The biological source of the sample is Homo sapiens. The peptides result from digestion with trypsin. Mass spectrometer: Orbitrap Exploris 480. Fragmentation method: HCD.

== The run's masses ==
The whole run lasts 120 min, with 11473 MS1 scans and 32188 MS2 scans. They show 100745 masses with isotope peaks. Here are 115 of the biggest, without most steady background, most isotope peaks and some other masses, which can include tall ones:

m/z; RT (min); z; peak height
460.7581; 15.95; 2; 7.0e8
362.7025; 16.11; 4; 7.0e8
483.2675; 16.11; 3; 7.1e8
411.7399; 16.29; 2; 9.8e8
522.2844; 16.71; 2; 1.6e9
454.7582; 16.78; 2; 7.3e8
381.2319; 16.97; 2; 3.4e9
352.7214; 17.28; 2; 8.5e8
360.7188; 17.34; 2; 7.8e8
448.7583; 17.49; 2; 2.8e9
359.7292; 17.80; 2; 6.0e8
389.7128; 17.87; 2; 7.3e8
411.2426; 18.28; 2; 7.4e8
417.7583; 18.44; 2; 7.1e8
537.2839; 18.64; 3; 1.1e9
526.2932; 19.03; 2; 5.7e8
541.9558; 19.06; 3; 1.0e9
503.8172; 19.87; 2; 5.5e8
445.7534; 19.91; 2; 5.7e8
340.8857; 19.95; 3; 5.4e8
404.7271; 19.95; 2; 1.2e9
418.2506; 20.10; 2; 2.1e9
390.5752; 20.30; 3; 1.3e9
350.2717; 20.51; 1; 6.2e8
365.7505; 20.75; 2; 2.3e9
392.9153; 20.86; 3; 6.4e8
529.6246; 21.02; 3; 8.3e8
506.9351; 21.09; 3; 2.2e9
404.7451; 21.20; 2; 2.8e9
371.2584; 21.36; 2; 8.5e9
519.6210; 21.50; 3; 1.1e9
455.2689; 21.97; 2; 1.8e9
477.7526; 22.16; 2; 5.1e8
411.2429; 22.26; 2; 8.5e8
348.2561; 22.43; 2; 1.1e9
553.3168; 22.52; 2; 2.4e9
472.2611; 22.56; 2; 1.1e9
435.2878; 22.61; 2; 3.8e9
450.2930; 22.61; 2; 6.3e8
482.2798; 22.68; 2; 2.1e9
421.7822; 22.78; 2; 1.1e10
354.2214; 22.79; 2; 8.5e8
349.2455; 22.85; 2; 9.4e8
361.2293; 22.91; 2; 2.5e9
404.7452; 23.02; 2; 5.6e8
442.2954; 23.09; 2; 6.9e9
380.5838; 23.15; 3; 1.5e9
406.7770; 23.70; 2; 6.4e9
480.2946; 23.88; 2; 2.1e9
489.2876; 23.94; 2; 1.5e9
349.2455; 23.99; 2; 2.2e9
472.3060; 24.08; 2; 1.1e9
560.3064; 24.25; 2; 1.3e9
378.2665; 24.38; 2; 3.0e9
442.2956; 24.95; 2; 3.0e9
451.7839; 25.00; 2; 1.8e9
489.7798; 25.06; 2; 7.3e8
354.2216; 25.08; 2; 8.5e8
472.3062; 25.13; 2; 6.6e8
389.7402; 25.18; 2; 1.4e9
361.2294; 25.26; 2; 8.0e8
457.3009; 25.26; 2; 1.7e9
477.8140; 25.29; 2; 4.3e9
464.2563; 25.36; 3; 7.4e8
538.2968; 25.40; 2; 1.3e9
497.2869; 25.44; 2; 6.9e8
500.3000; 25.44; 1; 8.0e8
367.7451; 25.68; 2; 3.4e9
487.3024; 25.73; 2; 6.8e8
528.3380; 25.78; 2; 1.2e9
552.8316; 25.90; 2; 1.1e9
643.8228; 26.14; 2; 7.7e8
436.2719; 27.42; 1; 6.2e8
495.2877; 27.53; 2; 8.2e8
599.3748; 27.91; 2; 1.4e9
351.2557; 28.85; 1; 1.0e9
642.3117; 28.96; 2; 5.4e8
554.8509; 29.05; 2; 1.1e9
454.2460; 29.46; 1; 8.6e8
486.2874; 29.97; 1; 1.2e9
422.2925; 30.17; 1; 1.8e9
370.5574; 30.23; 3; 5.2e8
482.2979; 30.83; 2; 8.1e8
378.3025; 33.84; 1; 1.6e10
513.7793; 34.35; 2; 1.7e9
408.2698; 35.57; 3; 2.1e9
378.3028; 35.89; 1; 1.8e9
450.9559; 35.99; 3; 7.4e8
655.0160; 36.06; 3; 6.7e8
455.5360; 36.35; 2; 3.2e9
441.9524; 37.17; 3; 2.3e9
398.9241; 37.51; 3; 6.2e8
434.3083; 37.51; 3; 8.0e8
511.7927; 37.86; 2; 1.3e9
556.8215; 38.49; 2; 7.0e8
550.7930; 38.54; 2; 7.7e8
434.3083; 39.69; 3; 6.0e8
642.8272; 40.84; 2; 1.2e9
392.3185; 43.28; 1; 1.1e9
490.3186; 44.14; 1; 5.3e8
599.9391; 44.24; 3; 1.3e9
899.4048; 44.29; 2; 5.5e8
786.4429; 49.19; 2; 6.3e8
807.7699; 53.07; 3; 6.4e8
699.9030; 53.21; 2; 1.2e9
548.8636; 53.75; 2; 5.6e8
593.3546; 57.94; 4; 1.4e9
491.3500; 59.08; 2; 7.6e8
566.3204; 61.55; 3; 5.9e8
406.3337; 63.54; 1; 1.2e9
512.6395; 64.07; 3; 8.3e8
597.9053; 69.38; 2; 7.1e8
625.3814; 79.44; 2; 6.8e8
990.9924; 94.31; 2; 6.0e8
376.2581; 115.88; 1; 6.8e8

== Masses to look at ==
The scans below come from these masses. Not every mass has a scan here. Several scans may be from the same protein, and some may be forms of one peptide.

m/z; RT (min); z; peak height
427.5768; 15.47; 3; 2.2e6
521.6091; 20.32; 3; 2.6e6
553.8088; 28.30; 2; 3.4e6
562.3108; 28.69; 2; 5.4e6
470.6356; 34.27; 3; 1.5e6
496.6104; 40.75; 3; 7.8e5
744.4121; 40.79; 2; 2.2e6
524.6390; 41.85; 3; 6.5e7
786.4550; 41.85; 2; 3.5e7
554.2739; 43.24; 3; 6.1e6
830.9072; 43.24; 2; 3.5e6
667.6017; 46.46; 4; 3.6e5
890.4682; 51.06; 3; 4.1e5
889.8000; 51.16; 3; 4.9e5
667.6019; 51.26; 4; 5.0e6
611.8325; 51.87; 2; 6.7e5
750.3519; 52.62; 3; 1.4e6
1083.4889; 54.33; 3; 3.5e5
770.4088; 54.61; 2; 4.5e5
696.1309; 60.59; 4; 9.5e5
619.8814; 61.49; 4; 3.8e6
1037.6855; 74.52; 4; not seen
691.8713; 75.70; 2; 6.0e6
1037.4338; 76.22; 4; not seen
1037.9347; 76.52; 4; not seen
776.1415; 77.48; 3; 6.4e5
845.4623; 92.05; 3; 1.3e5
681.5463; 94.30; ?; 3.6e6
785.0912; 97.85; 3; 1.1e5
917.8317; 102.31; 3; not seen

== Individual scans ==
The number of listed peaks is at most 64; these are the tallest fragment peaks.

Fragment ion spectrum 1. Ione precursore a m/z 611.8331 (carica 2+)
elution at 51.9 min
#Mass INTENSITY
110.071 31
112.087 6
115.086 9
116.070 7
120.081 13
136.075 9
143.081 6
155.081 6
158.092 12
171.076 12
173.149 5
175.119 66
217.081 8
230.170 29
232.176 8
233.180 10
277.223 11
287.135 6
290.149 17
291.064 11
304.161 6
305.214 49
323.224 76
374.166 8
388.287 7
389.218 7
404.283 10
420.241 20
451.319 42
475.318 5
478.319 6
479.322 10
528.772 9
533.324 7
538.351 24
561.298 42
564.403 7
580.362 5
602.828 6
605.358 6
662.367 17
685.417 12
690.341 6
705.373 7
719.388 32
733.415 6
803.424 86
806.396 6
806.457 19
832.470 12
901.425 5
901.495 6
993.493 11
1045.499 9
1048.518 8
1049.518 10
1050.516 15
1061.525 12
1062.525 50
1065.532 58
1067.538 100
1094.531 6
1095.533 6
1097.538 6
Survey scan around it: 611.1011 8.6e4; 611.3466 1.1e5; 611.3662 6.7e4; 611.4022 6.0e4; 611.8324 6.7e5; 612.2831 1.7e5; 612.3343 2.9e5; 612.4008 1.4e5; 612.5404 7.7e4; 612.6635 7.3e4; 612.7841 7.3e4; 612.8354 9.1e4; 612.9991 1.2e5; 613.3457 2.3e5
Call: (+304.21)-DLEGLSQ(+0.98)R
Confidence in the match: almost certain, 99%
Not ruled out: none close
Fragment ions:
y1	175.119
y2	304.161
y5	561.298
y6	690.341
y7	803.424
b1	420.241
b2	533.324
b3	662.367
b4	719.388
b5	832.470
y1-NH3	158.092
y2-NH3	287.135
y3-NH3	374.166
b6-H2O	901.495
precursor-H2O(2+)	602.828
immonium R-NH3	112.087
intact tag	305.214

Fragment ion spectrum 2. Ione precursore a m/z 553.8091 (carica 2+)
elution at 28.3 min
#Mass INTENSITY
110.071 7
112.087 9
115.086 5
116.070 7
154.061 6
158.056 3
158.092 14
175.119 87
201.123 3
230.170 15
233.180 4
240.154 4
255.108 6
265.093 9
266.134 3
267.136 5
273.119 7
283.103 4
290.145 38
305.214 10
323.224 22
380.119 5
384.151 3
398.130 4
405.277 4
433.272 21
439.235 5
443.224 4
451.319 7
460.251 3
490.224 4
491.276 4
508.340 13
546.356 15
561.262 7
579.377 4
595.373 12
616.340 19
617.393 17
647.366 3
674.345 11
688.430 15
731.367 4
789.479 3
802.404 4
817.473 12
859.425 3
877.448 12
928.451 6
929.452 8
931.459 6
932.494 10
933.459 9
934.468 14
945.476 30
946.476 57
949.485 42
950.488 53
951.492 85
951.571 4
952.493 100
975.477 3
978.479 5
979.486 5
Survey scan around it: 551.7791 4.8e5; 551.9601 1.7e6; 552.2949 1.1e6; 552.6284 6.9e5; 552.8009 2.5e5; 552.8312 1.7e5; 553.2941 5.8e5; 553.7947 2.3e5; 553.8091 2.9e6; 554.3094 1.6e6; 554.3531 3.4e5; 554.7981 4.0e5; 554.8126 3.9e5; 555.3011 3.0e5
Call: (+304.21)-QLAAEN(+0.98)R
Confidence in the match: almost certain, 99%
Not ruled out: none close
Fragment ions:
y1	175.119
y2	290.145
y4	490.224
y5	561.262
y6	674.345
b1	433.272
b2	546.356
b3	617.393
b4	688.430
b5	817.473
b6	932.494
y1-NH3	158.092
y2-NH3	273.119
a1	405.277
a5	789.479
immonium R-NH3	112.087
intact tag	305.214

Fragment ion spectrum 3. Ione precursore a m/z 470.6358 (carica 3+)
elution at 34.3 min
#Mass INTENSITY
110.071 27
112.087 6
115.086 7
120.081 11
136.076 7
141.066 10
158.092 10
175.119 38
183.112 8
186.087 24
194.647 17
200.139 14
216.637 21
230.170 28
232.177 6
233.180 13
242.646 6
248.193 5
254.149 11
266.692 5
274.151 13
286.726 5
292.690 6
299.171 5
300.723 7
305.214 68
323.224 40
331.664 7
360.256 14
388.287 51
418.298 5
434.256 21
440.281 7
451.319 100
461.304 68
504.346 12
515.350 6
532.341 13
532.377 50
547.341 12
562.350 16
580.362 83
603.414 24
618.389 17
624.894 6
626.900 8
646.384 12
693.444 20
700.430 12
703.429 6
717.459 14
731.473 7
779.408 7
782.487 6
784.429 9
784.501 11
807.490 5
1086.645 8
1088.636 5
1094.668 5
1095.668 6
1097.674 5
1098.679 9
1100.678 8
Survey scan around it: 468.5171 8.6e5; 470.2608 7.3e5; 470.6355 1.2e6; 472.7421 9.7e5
Call: VK(+304.21)ANLEK(+304.21)
Confidence in the match: almost certain, 98%
Not ruled out: none close
Fragment ions:
y1	451.319
y2	580.362
y3	693.444
y4	807.490
b2	532.377
b2(2+)	266.692
b3	603.414
b4	717.459
y2-H2O	562.350
b2-NH3	515.350
b4-NH3	700.430
ANL internal	299.171
K(+304.21)AN internal	618.389
K(+304.21)ANL internal	731.473
intact tag	305.214

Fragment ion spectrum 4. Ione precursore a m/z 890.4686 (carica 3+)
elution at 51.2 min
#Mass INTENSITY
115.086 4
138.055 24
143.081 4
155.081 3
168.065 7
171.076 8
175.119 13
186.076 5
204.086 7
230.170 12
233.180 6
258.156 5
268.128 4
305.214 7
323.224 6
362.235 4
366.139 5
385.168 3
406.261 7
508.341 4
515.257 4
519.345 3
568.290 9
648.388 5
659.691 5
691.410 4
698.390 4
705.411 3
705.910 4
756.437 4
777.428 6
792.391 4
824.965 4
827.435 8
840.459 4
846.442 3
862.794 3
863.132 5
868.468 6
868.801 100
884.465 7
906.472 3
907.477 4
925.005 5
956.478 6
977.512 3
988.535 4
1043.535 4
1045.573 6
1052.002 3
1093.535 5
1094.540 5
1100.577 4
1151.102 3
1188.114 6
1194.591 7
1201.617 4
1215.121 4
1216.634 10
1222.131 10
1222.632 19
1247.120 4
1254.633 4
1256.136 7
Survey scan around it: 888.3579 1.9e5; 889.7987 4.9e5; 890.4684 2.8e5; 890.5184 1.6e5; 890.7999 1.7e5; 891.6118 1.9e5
Call: (+304.21)-TLEEEAK(+304.21)THEAQIQEM(+15.99)R selected as M+2
Confidence in the match: highly likely, 90%
Not ruled out: none close
Fragment ions:
y1	175.119
b1	406.261
b2	519.345
b3	648.388
b4	777.428
b5	906.472
b6	977.512
b7(2+)	705.411
b12(2+)	988.535
y2-CH4SO	258.156
y4-CH4SO	515.257
y7-CH4SO	827.435
y8-CH4SO	956.478
y9-CH4SO	1093.535
y10-CH4SO	1194.591
precursor-CH4SO(3+)	868.468
intact tag	305.214
b7(2+) isotope	705.910
precursor-CH4SO(3+) isotope	868.801
b5 isotope	907.477
y9-CH4SO isotope	1094.540

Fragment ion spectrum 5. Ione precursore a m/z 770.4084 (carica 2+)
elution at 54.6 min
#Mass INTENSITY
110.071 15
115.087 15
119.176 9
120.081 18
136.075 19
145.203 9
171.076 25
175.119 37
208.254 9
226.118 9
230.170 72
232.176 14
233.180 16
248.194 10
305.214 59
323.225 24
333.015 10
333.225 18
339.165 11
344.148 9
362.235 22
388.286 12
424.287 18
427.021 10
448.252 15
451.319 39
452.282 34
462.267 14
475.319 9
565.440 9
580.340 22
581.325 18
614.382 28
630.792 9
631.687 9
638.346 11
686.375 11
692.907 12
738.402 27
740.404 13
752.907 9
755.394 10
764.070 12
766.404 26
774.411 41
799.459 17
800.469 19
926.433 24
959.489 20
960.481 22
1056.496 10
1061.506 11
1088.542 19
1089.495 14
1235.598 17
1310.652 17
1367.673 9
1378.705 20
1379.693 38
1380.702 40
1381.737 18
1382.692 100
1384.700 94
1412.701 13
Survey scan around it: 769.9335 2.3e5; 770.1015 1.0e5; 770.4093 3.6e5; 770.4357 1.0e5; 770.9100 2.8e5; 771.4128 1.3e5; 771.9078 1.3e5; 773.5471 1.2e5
Call: (+304.21)-FQ(+0.98)GQC(+57.02)YK(+304.21)
Confidence in the match: highly likely, 95%
Not ruled out: none close
Fragment ions:
y1	451.319
y2	614.382
y3	774.411
y5	959.489
y6	1088.542
b1	452.282
b2	581.325
b3	638.346
b4	766.404
b5	926.433
b6	1089.495
a1	424.287
a6	1061.506
immonium F	120.081
immonium Y	136.075
intact tag	305.214

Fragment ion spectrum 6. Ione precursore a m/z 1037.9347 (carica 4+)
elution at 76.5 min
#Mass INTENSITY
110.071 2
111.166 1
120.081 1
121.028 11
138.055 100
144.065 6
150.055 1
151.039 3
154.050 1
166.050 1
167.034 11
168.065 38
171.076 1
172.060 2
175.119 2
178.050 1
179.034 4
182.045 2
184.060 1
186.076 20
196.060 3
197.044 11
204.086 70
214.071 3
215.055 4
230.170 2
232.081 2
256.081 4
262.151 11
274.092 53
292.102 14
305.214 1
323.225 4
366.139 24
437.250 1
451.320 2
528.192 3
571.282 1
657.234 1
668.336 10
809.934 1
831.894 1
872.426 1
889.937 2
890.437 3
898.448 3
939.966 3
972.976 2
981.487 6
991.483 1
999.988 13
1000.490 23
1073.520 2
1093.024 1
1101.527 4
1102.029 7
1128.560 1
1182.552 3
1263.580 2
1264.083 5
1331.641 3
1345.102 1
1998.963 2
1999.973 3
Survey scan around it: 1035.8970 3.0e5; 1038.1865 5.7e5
Call: (+304.21)-FENQTGFPPPDSR with an N-glycan of about 2353 Da, composition not settled
Confidence in the match: highly likely, 90%
Not ruled out: none close
Fragment ions:
y1	175.119
y2	262.151
y5	571.282
y6	668.336
y8	872.426
y10	1101.527
b6	981.487
b7	1128.560
HexNAc fragment	138.055
HexNAc fragment	144.065
HexNAc-2H2O	168.065
HexNAc-H2O	186.076
HexNAc	204.086
HexHexNAc	366.139
Hex2HexNAc	528.192
Y0(2+)	898.448
Y1(2+)	999.988
Y3(2+)	1182.552
Y4(2+)	1263.580
Y1	1998.963
immonium F	120.081
intact tag	305.214
Y1(2+) isotope	1000.490
Y4(2+) isotope	1264.083
Y1 isotope	1999.973

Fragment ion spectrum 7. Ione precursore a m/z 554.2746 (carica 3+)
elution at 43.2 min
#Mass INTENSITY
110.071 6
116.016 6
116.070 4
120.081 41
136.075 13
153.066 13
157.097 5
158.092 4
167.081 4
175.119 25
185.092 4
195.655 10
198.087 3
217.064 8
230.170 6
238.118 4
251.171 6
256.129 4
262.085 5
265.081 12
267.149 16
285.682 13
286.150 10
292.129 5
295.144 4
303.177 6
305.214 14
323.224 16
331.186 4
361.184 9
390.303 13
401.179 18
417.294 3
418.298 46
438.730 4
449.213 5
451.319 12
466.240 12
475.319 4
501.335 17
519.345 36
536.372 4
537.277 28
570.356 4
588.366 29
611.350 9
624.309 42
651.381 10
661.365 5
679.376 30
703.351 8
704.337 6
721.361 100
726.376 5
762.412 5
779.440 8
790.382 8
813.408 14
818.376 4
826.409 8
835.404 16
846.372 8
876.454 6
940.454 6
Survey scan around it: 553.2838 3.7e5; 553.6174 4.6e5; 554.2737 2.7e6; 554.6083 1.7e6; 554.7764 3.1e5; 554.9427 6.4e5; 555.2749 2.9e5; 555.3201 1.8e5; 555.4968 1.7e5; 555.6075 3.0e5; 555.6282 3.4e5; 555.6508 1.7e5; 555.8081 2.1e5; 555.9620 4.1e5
Call: (+304.21)-ITC(+57.02)M(+15.99)NPSAYQR
Confidence in the match: almost certain, 99%
Not ruled out: none close
Fragment ions:
y1	175.119
y2	303.177
y3	466.240
y4	537.277
y5	624.309
y6	721.361
y6(2+)	361.184
y7	835.404
b1	418.298
b2	519.345
b3	679.376
b4	826.409
b5	940.454
y1-NH3	158.092
y2-NH3	286.150
y3-NH3	449.213
y6-H2O	703.351
y6-NH3	704.337
y7-NH3	818.376
b2-H2O	501.335
b3-H2O	661.365
b4-CH4SO	762.412
b5-CH4SO	876.454
a1	390.303
a3	651.381
PS-CO internal	157.097
PS-H2O internal	167.081
PS internal	185.092
PSA-H2O internal	238.118
PSA internal	256.129
TC(+57.02) internal	262.085
YQ internal	292.129
immonium Y	136.075
intact tag	305.214

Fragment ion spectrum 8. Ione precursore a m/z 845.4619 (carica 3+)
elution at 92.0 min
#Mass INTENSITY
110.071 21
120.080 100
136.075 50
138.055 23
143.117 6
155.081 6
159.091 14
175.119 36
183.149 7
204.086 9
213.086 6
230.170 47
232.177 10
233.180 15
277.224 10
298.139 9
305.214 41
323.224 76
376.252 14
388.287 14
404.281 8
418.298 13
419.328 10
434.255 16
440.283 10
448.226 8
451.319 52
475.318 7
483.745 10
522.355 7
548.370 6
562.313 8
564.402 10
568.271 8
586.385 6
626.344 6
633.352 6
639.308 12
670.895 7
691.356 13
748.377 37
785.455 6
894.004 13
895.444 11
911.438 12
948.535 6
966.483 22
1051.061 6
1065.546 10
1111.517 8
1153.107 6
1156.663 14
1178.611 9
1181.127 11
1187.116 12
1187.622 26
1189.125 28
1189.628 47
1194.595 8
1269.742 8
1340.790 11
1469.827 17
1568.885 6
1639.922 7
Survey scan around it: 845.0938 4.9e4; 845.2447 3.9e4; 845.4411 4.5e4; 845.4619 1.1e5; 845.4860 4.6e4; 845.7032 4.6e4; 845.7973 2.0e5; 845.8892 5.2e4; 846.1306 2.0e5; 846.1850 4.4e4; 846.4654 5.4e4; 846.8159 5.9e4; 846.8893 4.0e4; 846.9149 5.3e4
Call: (+304.21)-EQADFAIEALAK(+304.21)ATYER
Confidence in the match: more likely than not, 65%
Not ruled out: (+304.21)-EQADFALEALAK(+304.21)ATYER [less likely, 35%]
I/L variants: identical fragment masses.
Fragment ions, assuming the first:
y1	175.119
y4	568.271
y5	639.308
y11	1568.885
y12	1639.922
y13(2+)	894.004
y16(2+)	1051.061
b1	434.255
b2	562.313
b3	633.352
b4	748.377
b5	895.444
b6	966.483
b12(2+)	948.535
immonium F	120.080
immonium Y	136.075
intact tag	305.214

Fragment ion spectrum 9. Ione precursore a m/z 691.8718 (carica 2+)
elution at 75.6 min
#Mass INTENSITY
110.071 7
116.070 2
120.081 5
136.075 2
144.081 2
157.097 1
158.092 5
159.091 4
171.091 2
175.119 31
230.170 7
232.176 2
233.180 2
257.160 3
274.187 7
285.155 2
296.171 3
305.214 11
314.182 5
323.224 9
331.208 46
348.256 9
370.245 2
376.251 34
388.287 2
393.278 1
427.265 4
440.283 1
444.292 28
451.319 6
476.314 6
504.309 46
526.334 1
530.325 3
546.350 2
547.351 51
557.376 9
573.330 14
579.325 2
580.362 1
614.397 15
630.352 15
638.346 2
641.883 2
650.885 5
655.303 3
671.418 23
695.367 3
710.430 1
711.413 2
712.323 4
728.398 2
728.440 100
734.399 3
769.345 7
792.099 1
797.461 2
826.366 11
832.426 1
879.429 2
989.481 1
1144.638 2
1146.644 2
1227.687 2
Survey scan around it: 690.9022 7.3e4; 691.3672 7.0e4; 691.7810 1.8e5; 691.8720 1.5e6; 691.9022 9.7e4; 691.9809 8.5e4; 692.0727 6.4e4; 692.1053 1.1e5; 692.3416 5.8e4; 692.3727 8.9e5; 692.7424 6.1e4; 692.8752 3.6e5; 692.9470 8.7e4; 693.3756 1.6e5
Call: (+304.21)-AQC(+47.98)GGGLLGVR
Confidence in the match: highly likely, 90%
Not ruled out: none close
Fragment ions:
y1	175.119
y2	274.187
y3	331.208
y4	444.292
y5	557.376
y6	614.397
y7	671.418
y8	728.440
y9	879.429
b1	376.251
b2	504.309
b3	655.303
b4	712.323
b5	769.345
b6	826.366
y1-NH3	158.092
y2-NH3	257.160
y3-NH3	314.182
y4-NH3	427.265
y8-NH3	711.413
a1	348.256
a2	476.314
GV internal	157.097
GGGL internal	285.155
intact tag	305.214

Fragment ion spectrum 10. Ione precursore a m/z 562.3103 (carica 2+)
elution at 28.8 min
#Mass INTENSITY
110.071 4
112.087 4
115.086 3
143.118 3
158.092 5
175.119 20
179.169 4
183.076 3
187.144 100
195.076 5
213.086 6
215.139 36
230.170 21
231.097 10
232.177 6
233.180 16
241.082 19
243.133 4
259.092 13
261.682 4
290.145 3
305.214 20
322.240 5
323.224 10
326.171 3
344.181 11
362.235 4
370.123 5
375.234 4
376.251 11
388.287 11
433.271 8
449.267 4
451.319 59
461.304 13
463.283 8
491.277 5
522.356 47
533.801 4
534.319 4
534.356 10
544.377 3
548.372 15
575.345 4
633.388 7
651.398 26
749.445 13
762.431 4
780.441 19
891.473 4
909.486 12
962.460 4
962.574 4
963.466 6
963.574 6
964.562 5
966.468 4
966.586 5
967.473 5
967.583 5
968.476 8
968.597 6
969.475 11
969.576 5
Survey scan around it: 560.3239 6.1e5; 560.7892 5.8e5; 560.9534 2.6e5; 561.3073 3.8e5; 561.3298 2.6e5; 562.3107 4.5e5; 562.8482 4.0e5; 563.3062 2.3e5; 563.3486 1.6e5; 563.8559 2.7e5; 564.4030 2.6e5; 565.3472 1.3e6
Call: TLEEEAK(+304.21)
Confidence in the match: almost certain, 99%
Not ruled out: none close
Fragment ions:
y1	451.319
y2	522.356
y3	651.398
y4	780.441
y5	909.486
b2	215.139
b3	344.181
y3-H2O	633.388
y4-H2O	762.431
y5-H2O	891.473
b3-H2O	326.171
a2	187.144
EE-CO internal	231.097
EE-H2O internal	241.082
LE internal	243.133
EE internal	259.092
intact tag	305.214

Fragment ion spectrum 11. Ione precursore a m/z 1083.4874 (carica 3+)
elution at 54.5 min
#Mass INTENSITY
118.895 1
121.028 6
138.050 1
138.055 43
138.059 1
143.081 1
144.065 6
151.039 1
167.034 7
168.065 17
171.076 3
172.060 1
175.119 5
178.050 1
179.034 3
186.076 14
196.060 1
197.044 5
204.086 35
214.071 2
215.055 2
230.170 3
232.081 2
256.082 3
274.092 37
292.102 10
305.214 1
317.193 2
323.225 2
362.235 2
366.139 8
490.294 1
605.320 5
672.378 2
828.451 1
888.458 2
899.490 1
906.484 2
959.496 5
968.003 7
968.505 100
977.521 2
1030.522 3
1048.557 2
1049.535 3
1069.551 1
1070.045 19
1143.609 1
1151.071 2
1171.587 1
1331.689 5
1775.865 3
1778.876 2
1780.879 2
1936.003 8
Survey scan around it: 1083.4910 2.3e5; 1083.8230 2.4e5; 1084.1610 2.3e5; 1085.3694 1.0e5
Call: (+304.21)-GQDSTIAASEQQVAAR plus O-linked sugar of composition HexNAc2Hex2NeuAc2 (+1312.455 Da), site not determined
Confidence in the match: highly likely, 90%
Not ruled out: none close
Fragment ions:
y1	175.119
y3	317.193
y6	672.378
y8	888.458
y9	959.496
y10	1030.522
y11	1143.609
y13	1331.689
b1	362.235
b2	490.294
b3	605.320
b6	906.484
b7	977.521
b8	1048.557
HexNAc fragment	138.055
HexNAc fragment	144.065
HexNAc-2H2O	168.065
HexNAc-H2O	186.076
HexNAc	204.086
NeuAc-H2O	274.092
NeuAc	292.102
HexHexNAc	366.139
Y0(2+)	968.505
Y1(2+)	1070.045
Y0	1936.003
AA internal	143.081
intact tag	305.214

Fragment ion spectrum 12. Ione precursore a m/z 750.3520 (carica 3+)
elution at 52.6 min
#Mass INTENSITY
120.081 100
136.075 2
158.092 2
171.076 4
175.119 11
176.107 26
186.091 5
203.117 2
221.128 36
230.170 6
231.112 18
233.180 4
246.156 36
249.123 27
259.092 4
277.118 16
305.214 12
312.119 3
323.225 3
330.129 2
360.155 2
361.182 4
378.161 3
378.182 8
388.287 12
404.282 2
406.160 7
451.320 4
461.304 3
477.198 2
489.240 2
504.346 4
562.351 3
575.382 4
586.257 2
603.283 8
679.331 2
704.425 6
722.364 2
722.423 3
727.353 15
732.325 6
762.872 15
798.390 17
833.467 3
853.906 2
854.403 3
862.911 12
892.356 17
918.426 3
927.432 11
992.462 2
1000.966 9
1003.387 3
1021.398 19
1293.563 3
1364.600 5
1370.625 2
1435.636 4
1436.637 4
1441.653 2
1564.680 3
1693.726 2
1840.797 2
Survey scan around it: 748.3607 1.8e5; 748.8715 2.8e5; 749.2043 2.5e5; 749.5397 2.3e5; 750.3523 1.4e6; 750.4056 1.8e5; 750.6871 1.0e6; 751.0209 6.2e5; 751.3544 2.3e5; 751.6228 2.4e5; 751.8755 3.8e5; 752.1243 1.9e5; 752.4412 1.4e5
Call: FTFEEAAK(+304.21)EC(+57.02)ENQDAR
Confidence in the match: almost certain, 99%
Not ruled out: none close
Fragment ions:
y1	175.119
y2	246.156
y3	361.182
y4	489.240
y5	603.283
y6	732.325
y7	892.356
y8	1021.398
y9(2+)	727.353
y10(2+)	762.872
y11(2+)	798.390
y12(2+)	862.911
y13(2+)	927.432
y14(2+)	1000.966
b2	249.123
y1-NH3	158.092
y5-NH3	586.257
y8-H2O	1003.387
y12-H2O(2+)	853.906
y12-NH3(2+)	854.403
y13-H2O(2+)	918.426
y14-NH3(2+)	992.462
b2-H2O	231.112
b3-H2O	378.182
a2	221.128
EE internal	259.092
FE internal	277.118
EEA-H2O internal	312.119
EEA internal	330.129
FEE internal	406.160
FEEA internal	477.198
AK(+304.21) internal	504.346
K(+304.21)E internal	562.351
AAK(+304.21) internal	575.382
EAAK(+304.21) internal	704.425
immonium F	120.081
intact tag	305.214

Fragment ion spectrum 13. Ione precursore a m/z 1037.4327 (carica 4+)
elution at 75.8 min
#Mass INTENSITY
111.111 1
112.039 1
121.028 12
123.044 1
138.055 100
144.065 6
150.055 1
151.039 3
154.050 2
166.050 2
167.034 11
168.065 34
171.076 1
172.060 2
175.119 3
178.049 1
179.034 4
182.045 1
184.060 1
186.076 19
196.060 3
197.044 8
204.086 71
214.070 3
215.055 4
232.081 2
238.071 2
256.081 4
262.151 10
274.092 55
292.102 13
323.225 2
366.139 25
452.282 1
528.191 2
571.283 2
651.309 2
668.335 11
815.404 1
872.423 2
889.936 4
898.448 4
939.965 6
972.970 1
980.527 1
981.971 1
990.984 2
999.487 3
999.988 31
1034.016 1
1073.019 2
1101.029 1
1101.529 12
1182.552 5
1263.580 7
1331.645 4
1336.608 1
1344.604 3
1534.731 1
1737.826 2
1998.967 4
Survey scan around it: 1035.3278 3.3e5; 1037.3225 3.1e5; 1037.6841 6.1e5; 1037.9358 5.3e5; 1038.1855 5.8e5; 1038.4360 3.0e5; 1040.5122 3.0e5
Call: (+304.21)-FEN(+2350.83)QTGFPPPDSR
Confidence in the match: highly likely, 90%
Not ruled out: none close
Fragment ions:
y1	175.119
y2	262.151
y5	571.283
y6	668.335
y7	815.404
y8	872.423
y10	1101.529
y12	1344.604
b1	452.282
y6-NH3	651.309
HexNAc fragment	138.055
HexNAc fragment	144.065
HexNAc-2H2O	168.065
HexNAc-H2O	186.076
HexNAc	204.086
NeuAc-H2O	274.092
NeuAc	292.102
HexHexNAc	366.139
Hex2HexNAc	528.191
Y0(2+)	898.448
Y1(2+)	999.988
Y1+Fuc(2+)	1073.019
Y3(2+)	1182.552
Y4(2+)	1263.580
Y1	1998.967

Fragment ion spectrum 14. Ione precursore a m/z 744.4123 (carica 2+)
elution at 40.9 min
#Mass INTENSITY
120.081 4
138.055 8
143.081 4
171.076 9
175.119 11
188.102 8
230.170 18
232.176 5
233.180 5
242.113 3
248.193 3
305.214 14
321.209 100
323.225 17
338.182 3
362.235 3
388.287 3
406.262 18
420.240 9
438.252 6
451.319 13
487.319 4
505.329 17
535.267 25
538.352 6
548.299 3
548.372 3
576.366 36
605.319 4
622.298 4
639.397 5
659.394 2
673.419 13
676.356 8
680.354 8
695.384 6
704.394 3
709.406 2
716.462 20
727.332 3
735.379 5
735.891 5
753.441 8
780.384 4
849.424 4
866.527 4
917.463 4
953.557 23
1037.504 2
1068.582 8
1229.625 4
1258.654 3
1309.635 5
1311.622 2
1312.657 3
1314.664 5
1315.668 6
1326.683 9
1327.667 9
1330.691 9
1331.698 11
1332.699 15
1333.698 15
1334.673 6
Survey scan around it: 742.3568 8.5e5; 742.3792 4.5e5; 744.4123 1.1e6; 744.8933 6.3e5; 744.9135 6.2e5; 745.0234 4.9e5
Call: (+304.21)-DN(+0.98)SINTSK(+304.21)
Confidence in the match: almost certain, 99%
Not ruled out: none close
Fragment ions:
y1	451.319
y2	538.352
y3	639.397
y4	753.441
y5	866.527
y6	953.557
y7	1068.582
b1	420.240
b2	535.267
b3	622.298
b4	735.379
b5	849.424
b7	1037.504
precursor-NH3(2+)	735.891
intact tag	305.214

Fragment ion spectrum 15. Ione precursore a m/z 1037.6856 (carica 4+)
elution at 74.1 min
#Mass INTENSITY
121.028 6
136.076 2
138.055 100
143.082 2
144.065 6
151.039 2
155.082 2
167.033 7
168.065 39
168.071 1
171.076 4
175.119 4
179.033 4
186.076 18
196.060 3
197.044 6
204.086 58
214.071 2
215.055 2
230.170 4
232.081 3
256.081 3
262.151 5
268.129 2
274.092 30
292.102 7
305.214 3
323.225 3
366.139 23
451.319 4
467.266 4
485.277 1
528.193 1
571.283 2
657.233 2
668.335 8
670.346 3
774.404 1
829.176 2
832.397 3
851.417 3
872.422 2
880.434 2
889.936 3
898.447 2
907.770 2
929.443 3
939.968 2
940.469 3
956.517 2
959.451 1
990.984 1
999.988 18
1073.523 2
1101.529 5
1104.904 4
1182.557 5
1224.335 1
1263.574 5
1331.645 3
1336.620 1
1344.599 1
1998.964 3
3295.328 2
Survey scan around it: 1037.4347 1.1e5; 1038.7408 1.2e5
Call: (+304.21)-FENQTGFPPPDSR, glycosylated (about 2352 Da of glycan, composition uncertain)
Confidence in the match: highly likely, 90%
Not ruled out: none close
Fragment ions:
y1	175.119
y2	262.151
y5	571.283
y6	668.335
y8	872.422
y10	1101.529
HexNAc fragment	138.055
HexNAc fragment	144.065
HexNAc-2H2O	168.065
HexNAc-H2O	186.076
HexNAc	204.086
NeuAc-H2O	274.092
NeuAc	292.102
HexHexNAc	366.139
Hex2HexNAc	528.193
HexHexNAcNeuAc	657.233
Y0(2+)	898.447
Y1(2+)	999.988
Y3(2+)	1182.557
Y4(2+)	1263.574
Y1	1998.964
intact tag	305.214

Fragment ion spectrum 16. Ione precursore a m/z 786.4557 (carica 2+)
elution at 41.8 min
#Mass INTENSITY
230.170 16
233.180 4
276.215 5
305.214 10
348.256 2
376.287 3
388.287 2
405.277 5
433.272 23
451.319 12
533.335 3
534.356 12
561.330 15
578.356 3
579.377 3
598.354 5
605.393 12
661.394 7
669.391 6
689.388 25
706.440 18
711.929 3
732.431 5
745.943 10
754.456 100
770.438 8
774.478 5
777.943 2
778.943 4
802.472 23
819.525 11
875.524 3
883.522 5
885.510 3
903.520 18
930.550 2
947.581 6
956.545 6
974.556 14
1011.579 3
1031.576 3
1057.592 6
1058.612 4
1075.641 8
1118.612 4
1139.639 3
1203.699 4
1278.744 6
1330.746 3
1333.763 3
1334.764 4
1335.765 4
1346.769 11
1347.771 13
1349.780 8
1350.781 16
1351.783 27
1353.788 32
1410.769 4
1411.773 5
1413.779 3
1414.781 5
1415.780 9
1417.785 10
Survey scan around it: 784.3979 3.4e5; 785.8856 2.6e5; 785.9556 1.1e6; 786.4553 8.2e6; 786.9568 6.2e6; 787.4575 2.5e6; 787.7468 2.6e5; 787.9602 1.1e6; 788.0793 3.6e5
Call: (+304.21)-QQQLTAM(+15.99)K(+304.21)
Confidence in the match: almost certain, 99%
Not ruled out: none close
Fragment ions:
y1	451.319
y2	598.354
y3	669.391
y4	770.438
y5	883.522
y6	1011.579
y7	1139.639
b1	433.272
b2	561.330
b3	689.388
b4	802.472
b5	903.520
b6	974.556
y2-CH4SO	534.356
y3-CH4SO	605.393
y4-CH4SO	706.440
y5-CH4SO	819.525
y6-CH4SO	947.581
y7-CH4SO	1075.641
b5-H2O	885.510
b6-H2O	956.545
b7-CH4SO	1057.592
a1	405.277
a2	533.335
a3	661.394
a4	774.478
a5	875.524
precursor-CH4SO(2+)	754.456
precursor-NH3(2+)	777.943
intact tag	305.214

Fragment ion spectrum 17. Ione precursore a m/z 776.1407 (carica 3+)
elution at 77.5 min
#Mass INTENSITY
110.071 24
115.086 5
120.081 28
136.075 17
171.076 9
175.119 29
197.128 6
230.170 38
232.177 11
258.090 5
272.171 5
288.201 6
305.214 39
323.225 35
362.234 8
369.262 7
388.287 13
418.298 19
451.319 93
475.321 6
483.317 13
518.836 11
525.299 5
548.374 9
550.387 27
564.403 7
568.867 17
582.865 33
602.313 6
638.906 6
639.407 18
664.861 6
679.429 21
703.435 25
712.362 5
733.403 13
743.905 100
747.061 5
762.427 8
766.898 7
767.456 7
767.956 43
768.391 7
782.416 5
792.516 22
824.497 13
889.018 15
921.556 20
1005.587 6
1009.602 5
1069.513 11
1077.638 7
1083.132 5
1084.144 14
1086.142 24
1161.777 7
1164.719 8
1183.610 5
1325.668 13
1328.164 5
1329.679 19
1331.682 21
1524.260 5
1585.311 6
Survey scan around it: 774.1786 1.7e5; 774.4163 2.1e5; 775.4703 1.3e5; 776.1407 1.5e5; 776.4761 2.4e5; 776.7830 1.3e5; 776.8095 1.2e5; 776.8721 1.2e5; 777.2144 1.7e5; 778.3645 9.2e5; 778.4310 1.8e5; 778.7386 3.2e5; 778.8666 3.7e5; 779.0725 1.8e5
Call: (+304.21)-K(+304.21)VEAQLQELQ(+0.98)VK(+304.21)
Confidence in the match: almost certain, 99%
Not ruled out: none close
Fragment ions:
y1	451.319
y2	550.387
y3	679.429
y4	792.516
y5	921.556
b1(2+)	369.262
b3(2+)	483.317
b4(2+)	518.836
b5	1164.719
b5(2+)	582.865
b6(2+)	639.407
b7(2+)	703.435
b8(2+)	767.956
b9(2+)	824.497
b10(2+)	889.018
intact tag	305.214

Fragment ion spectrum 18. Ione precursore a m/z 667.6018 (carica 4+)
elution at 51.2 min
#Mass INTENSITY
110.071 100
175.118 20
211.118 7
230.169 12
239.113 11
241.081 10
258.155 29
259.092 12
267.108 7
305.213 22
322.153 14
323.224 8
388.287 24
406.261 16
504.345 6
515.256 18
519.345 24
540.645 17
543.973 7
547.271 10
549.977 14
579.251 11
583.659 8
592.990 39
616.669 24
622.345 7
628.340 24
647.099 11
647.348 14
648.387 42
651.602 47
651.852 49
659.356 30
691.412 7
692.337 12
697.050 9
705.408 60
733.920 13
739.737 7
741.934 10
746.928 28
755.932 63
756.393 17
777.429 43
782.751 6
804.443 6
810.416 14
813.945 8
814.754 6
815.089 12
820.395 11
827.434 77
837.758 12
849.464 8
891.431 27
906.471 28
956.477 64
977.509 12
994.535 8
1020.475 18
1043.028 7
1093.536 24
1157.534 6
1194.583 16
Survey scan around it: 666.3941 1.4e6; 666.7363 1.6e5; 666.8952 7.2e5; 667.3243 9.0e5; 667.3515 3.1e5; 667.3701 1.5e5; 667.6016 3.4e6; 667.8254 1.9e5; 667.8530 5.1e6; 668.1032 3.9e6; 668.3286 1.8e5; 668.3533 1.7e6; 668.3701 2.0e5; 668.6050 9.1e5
Call: (+304.21)-TLEEEAK(+304.21)THEAQIQEM(+15.99)R
Confidence in the match: almost certain, 99%
Not ruled out: none close
Fragment ions:
y1	175.118
y2	322.153
y4	579.251
y5	692.337
y6	820.395
y7	891.431
y8	1020.475
y9	1157.534
b1	406.261
b2	519.345
b3	648.387
b4	777.429
b5	906.471
b6	977.509
b7(2+)	705.408
b8(2+)	755.932
b9(3+)	549.977
b10(3+)	592.990
b11(3+)	616.669
b12(3+)	659.356
b13(3+)	697.050
b14(3+)	739.737
b15(3+)	782.751
y2-CH4SO	258.155
y4-CH4SO	515.256
y5-CH4SO	628.340
y6-CH4SO	756.393
y7-CH4SO	827.434
y8-CH4SO	956.477
y9-CH4SO	1093.536
y10-CH4SO	1194.583
b8-H2O(2+)	746.928
precursor-CH4SO(4+)	651.602
TH-CO internal	211.118
TH internal	239.113
EE-H2O internal	241.081
EE internal	259.092
HE internal	267.108
AK(+304.21) internal	504.345
immonium H	110.071
intact tag	305.213
precursor-CH4SO(4+) isotope	651.852

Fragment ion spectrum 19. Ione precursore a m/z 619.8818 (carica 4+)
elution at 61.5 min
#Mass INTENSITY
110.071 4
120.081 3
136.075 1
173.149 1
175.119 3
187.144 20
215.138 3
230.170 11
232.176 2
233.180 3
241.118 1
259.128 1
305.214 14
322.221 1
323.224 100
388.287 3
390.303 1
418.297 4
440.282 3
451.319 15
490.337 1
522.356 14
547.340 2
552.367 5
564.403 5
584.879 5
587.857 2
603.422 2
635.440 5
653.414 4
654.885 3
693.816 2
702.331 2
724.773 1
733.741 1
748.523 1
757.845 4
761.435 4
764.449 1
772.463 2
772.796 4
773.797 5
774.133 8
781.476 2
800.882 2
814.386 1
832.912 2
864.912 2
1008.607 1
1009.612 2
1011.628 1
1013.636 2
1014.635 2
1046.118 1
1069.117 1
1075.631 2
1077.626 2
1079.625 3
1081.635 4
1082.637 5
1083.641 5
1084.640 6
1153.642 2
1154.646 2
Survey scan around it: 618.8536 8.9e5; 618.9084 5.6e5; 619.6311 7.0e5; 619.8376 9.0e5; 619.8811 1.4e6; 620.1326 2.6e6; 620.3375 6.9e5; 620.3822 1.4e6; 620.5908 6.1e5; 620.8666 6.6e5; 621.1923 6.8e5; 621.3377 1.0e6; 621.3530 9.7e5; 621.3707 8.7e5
Call: (+304.21)-IEVDK(+304.21)N(+0.98)GK(+304.21)DLK(+304.21)
Confidence in the match: highly likely, 85%
Not ruled out: none close
Fragment ions:
y1	451.319
y2	564.403
y5(2+)	584.879
b1	418.297
b2	547.340
b4	761.435
b6(2+)	654.885
a1	390.303
intact tag	305.214

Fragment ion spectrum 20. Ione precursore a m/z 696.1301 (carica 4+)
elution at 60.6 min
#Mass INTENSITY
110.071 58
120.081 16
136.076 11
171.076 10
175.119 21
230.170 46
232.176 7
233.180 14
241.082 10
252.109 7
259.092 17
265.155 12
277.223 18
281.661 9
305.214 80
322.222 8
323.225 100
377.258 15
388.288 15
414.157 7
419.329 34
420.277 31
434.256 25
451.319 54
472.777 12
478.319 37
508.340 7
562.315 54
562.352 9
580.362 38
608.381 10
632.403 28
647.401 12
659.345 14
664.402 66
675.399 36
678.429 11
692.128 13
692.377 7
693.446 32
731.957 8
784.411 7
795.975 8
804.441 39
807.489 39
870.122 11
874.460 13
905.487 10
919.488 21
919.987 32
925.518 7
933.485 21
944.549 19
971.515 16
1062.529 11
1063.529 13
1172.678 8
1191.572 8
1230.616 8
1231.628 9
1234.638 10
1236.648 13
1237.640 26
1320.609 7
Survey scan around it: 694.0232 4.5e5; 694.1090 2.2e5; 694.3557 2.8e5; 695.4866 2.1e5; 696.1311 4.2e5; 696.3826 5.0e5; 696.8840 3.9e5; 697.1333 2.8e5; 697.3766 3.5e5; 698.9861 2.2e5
Call: (+304.21)-EQLEEEEE(+14.02)AK(+304.21)HNLEK(+304.21)
Confidence in the match: more likely than not, 80%
Not ruled out: none close
Fragment ions:
y1	451.319
y2	580.362
y3	693.446
y4	807.489
y5	944.549
y5(2+)	472.777
y8(2+)	795.975
b1	434.256
b2	562.315
b3	675.399
b4	804.441
b5	933.485
b6	1062.529
b7	1191.572
b10(2+)	919.488
y2-H2O	562.352
a3	647.401
a5	905.487
immonium H	110.071
intact tag	305.214
b10(2+) isotope	919.987
b6 isotope	1063.529

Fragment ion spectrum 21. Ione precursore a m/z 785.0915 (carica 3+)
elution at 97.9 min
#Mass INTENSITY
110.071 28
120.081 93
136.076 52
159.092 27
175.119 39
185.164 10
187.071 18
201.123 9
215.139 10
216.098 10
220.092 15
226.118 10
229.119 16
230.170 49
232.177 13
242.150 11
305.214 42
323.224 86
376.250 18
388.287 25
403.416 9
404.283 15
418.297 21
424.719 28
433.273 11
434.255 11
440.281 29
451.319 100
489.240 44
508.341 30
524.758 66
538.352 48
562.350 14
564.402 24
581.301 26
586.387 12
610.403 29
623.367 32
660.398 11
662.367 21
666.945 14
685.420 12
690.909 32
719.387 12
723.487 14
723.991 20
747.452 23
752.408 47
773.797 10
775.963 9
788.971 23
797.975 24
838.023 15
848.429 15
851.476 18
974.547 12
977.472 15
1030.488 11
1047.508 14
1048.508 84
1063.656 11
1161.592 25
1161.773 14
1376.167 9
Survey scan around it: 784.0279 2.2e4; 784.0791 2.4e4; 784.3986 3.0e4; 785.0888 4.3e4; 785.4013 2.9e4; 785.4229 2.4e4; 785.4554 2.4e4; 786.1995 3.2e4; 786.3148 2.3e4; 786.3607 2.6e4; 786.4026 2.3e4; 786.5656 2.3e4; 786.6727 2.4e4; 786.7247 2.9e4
Call: (+304.21)-EEVGEEAIVELVEN(+0.98)GK(+304.21)
Confidence in the match: almost certain, 99%
Not ruled out: none close
Fragment ions:
y1	451.319
y2	508.341
y3	623.367
y4	752.408
y5	851.476
b1	434.255
b3	662.367
b4	719.387
b5	848.429
b6	977.472
b7	1048.508
b8	1161.592
b7-H2O	1030.488
intact tag	305.214

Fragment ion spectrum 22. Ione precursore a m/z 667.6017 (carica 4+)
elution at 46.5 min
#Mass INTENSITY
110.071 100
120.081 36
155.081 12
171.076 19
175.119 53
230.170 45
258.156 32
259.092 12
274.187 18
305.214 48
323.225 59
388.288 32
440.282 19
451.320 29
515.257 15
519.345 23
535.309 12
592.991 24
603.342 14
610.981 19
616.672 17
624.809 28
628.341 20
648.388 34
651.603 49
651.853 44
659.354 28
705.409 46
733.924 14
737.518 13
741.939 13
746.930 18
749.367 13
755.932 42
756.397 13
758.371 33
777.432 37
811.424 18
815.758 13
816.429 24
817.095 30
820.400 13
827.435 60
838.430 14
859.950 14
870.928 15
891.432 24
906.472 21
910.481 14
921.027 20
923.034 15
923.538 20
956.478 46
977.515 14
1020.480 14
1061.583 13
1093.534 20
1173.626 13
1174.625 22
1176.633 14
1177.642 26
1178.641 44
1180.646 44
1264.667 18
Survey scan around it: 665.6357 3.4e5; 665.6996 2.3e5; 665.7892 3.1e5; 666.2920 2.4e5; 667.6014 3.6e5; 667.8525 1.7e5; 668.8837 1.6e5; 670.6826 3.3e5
Same precursor as scan 18, but 5 min earlier. The peaks in common include scan 18's b8(2+), b10(3+), b11(3+), b12(3+), y1, y6, y7 and y8.
Call: (+304.21)-TLEEEAK(+304.21)THEAQIQEM(+15.99)R
Confidence in the match: almost certain, 99%
Not ruled out: none close
Fragment ions:
y1	175.119
y6	820.400
y7	891.432
y8	1020.480
b2	519.345
b3	648.388
b4	777.432
b5	906.472
b6	977.515
b7(2+)	705.409
b8(2+)	755.932
b10(3+)	592.991
b11(3+)	616.672
b12(3+)	659.354
b15(2+)	1173.626
y2-CH4SO	258.156
y4-CH4SO	515.257
y5-CH4SO	628.341
y6-CH4SO	756.397
y7-CH4SO	827.435
y8-CH4SO	956.478
y9-CH4SO	1093.534
b8-H2O(2+)	746.930
precursor-CH4SO(4+)	651.603
immonium H	110.071
intact tag	305.214
precursor-CH4SO(4+) isotope	651.853

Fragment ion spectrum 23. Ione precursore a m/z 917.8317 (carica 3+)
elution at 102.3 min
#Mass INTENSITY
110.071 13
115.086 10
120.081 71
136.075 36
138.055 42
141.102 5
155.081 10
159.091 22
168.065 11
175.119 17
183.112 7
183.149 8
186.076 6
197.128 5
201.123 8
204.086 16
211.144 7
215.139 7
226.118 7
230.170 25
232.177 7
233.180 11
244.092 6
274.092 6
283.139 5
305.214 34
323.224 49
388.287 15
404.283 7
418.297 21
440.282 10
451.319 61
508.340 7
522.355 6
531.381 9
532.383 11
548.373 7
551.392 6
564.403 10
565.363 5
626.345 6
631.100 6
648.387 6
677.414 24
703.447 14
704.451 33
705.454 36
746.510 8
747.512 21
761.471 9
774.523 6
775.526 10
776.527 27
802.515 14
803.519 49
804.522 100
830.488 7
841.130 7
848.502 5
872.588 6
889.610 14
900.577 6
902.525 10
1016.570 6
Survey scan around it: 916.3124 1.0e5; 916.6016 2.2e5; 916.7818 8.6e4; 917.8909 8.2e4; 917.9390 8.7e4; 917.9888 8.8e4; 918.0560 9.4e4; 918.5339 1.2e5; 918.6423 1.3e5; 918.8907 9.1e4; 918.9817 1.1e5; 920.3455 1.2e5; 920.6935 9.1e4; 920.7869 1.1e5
Call: (+304.21)-ETLISWLQAQM(+15.99)LN(+0.98)PQPEK(+304.21)
Confidence in the match: less likely, 20%
Not ruled out: (+304.21)-ETLISWLQ(+0.98)AQM(+15.99)LNPQPEK(+304.21) [less likely, 10%]; (+304.21)-ETLISWLQAQ(+0.98)M(+15.99)LNPQPEK(+304.21) [less likely, 10%]
Fragment ions, assuming the first:
y1	451.319
y3	677.414
y5	902.525
b3	648.387
b4	761.471
b5	848.502
b5-H2O	830.488
b6-H2O	1016.570
immonium W	159.091
intact tag	305.214

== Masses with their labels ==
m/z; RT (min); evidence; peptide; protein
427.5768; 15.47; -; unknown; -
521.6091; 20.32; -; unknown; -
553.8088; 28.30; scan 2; (+304.21)-QLAAEN(+0.98)R; MYH9
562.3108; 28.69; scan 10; TLEEEAK(+304.21); MYH9
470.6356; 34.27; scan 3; VK(+304.21)ANLEK(+304.21); MYH9
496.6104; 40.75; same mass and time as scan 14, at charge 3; (+304.21)-DN(+0.98)SINTSK(+304.21); VCAN
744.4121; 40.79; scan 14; (+304.21)-DN(+0.98)SINTSK(+304.21); VCAN
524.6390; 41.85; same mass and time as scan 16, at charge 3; (+304.21)-QQQLTAM(+15.99)K(+304.21); MYH9 (or a close relative)
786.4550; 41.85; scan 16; (+304.21)-QQQLTAM(+15.99)K(+304.21); MYH9 (or a close relative)
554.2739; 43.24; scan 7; (+304.21)-ITC(+57.02)M(+15.99)NPSAYQR; VCAN
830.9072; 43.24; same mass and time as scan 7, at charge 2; (+304.21)-ITC(+57.02)M(+15.99)NPSAYQR; VCAN
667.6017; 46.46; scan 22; (+304.21)-TLEEEAK(+304.21)THEAQIQEM(+15.99)R; MYH9
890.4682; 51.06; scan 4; (+304.21)-TLEEEAK(+304.21)THEAQIQEM(+15.99)R selected as M+2; MYH9
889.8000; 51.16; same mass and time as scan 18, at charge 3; (+304.21)-TLEEEAK(+304.21)THEAQIQEM(+15.99)R; MYH9
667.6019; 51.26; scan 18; (+304.21)-TLEEEAK(+304.21)THEAQIQEM(+15.99)R; MYH9
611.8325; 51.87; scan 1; (+304.21)-DLEGLSQ(+0.98)R; MYH9
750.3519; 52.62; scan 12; FTFEEAAK(+304.21)EC(+57.02)ENQDAR; VCAN
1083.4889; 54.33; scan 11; (+304.21)-GQDSTIAASEQQVAAR + O-linked sugar of composition HexNAc2Hex2NeuAc2 (+1312.455 Da) (site open); VCAN
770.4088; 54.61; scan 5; (+304.21)-FQ(+0.98)GQC(+57.02)YK(+304.21); VCAN
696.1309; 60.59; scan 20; (+304.21)-EQLEEEEE(+14.02)AK(+304.21)HNLEK(+304.21) (uncertain); MYH9, if the peptide is right
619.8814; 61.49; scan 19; (+304.21)-IEVDK(+304.21)N(+0.98)GK(+304.21)DLK(+304.21); VCAN
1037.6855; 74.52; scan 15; (+304.21)-FENQTGFPPPDSR, glycosylated (about 2352 Da of glycan, composition uncertain); VCAN
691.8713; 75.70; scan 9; (+304.21)-AQC(+47.98)GGGLLGVR; VCAN
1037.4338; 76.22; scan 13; (+304.21)-FEN(+2350.83)QTGFPPPDSR; VCAN
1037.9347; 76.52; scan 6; (+304.21)-FENQTGFPPPDSR carrying about 2353 Da of N-glycan of unsettled composition; VCAN
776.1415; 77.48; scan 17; (+304.21)-K(+304.21)VEAQLQELQ(+0.98)VK(+304.21); MYH9
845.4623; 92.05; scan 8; (+304.21)-EQADFAIEALAK(+304.21)ATYER (I or L uncertain); MYH9 (or a close relative)
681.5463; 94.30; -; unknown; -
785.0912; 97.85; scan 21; (+304.21)-EEVGEEAIVELVEN(+0.98)GK(+304.21); MYH9
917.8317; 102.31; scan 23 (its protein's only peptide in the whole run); (+304.21)-ETLISWLQAQM(+15.99)LN(+0.98)PQPEK(+304.21) (only a guess); XPOT, if the peptide is right (rests on one peptide)

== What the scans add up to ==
- Scans 1, 2, 3, 4, 8, 10, 16, 17, 18, 21 and 22: 9 peptides of Myosin-9 (MYH9, P35579). These scans cover residues 48-63, 408-424, 803-810, 861-867, 1175-1191, 1211-1217, 1249-1260 and 1393-1400 of its 1960 residues. 2 of the peptides could also come from a close relative. Scan 20 may belong here too.
- Scans 5, 6, 7, 9, 11, 12, 13, 14, 15 and 19: 8 peptides of Versican core protein (VCAN, P13611). These scans cover residues 69-79, 261-276, 313-323, 328-340, 3021-3036, 3176-3182, 3350-3360 and 3375-3382 of its 3396 residues.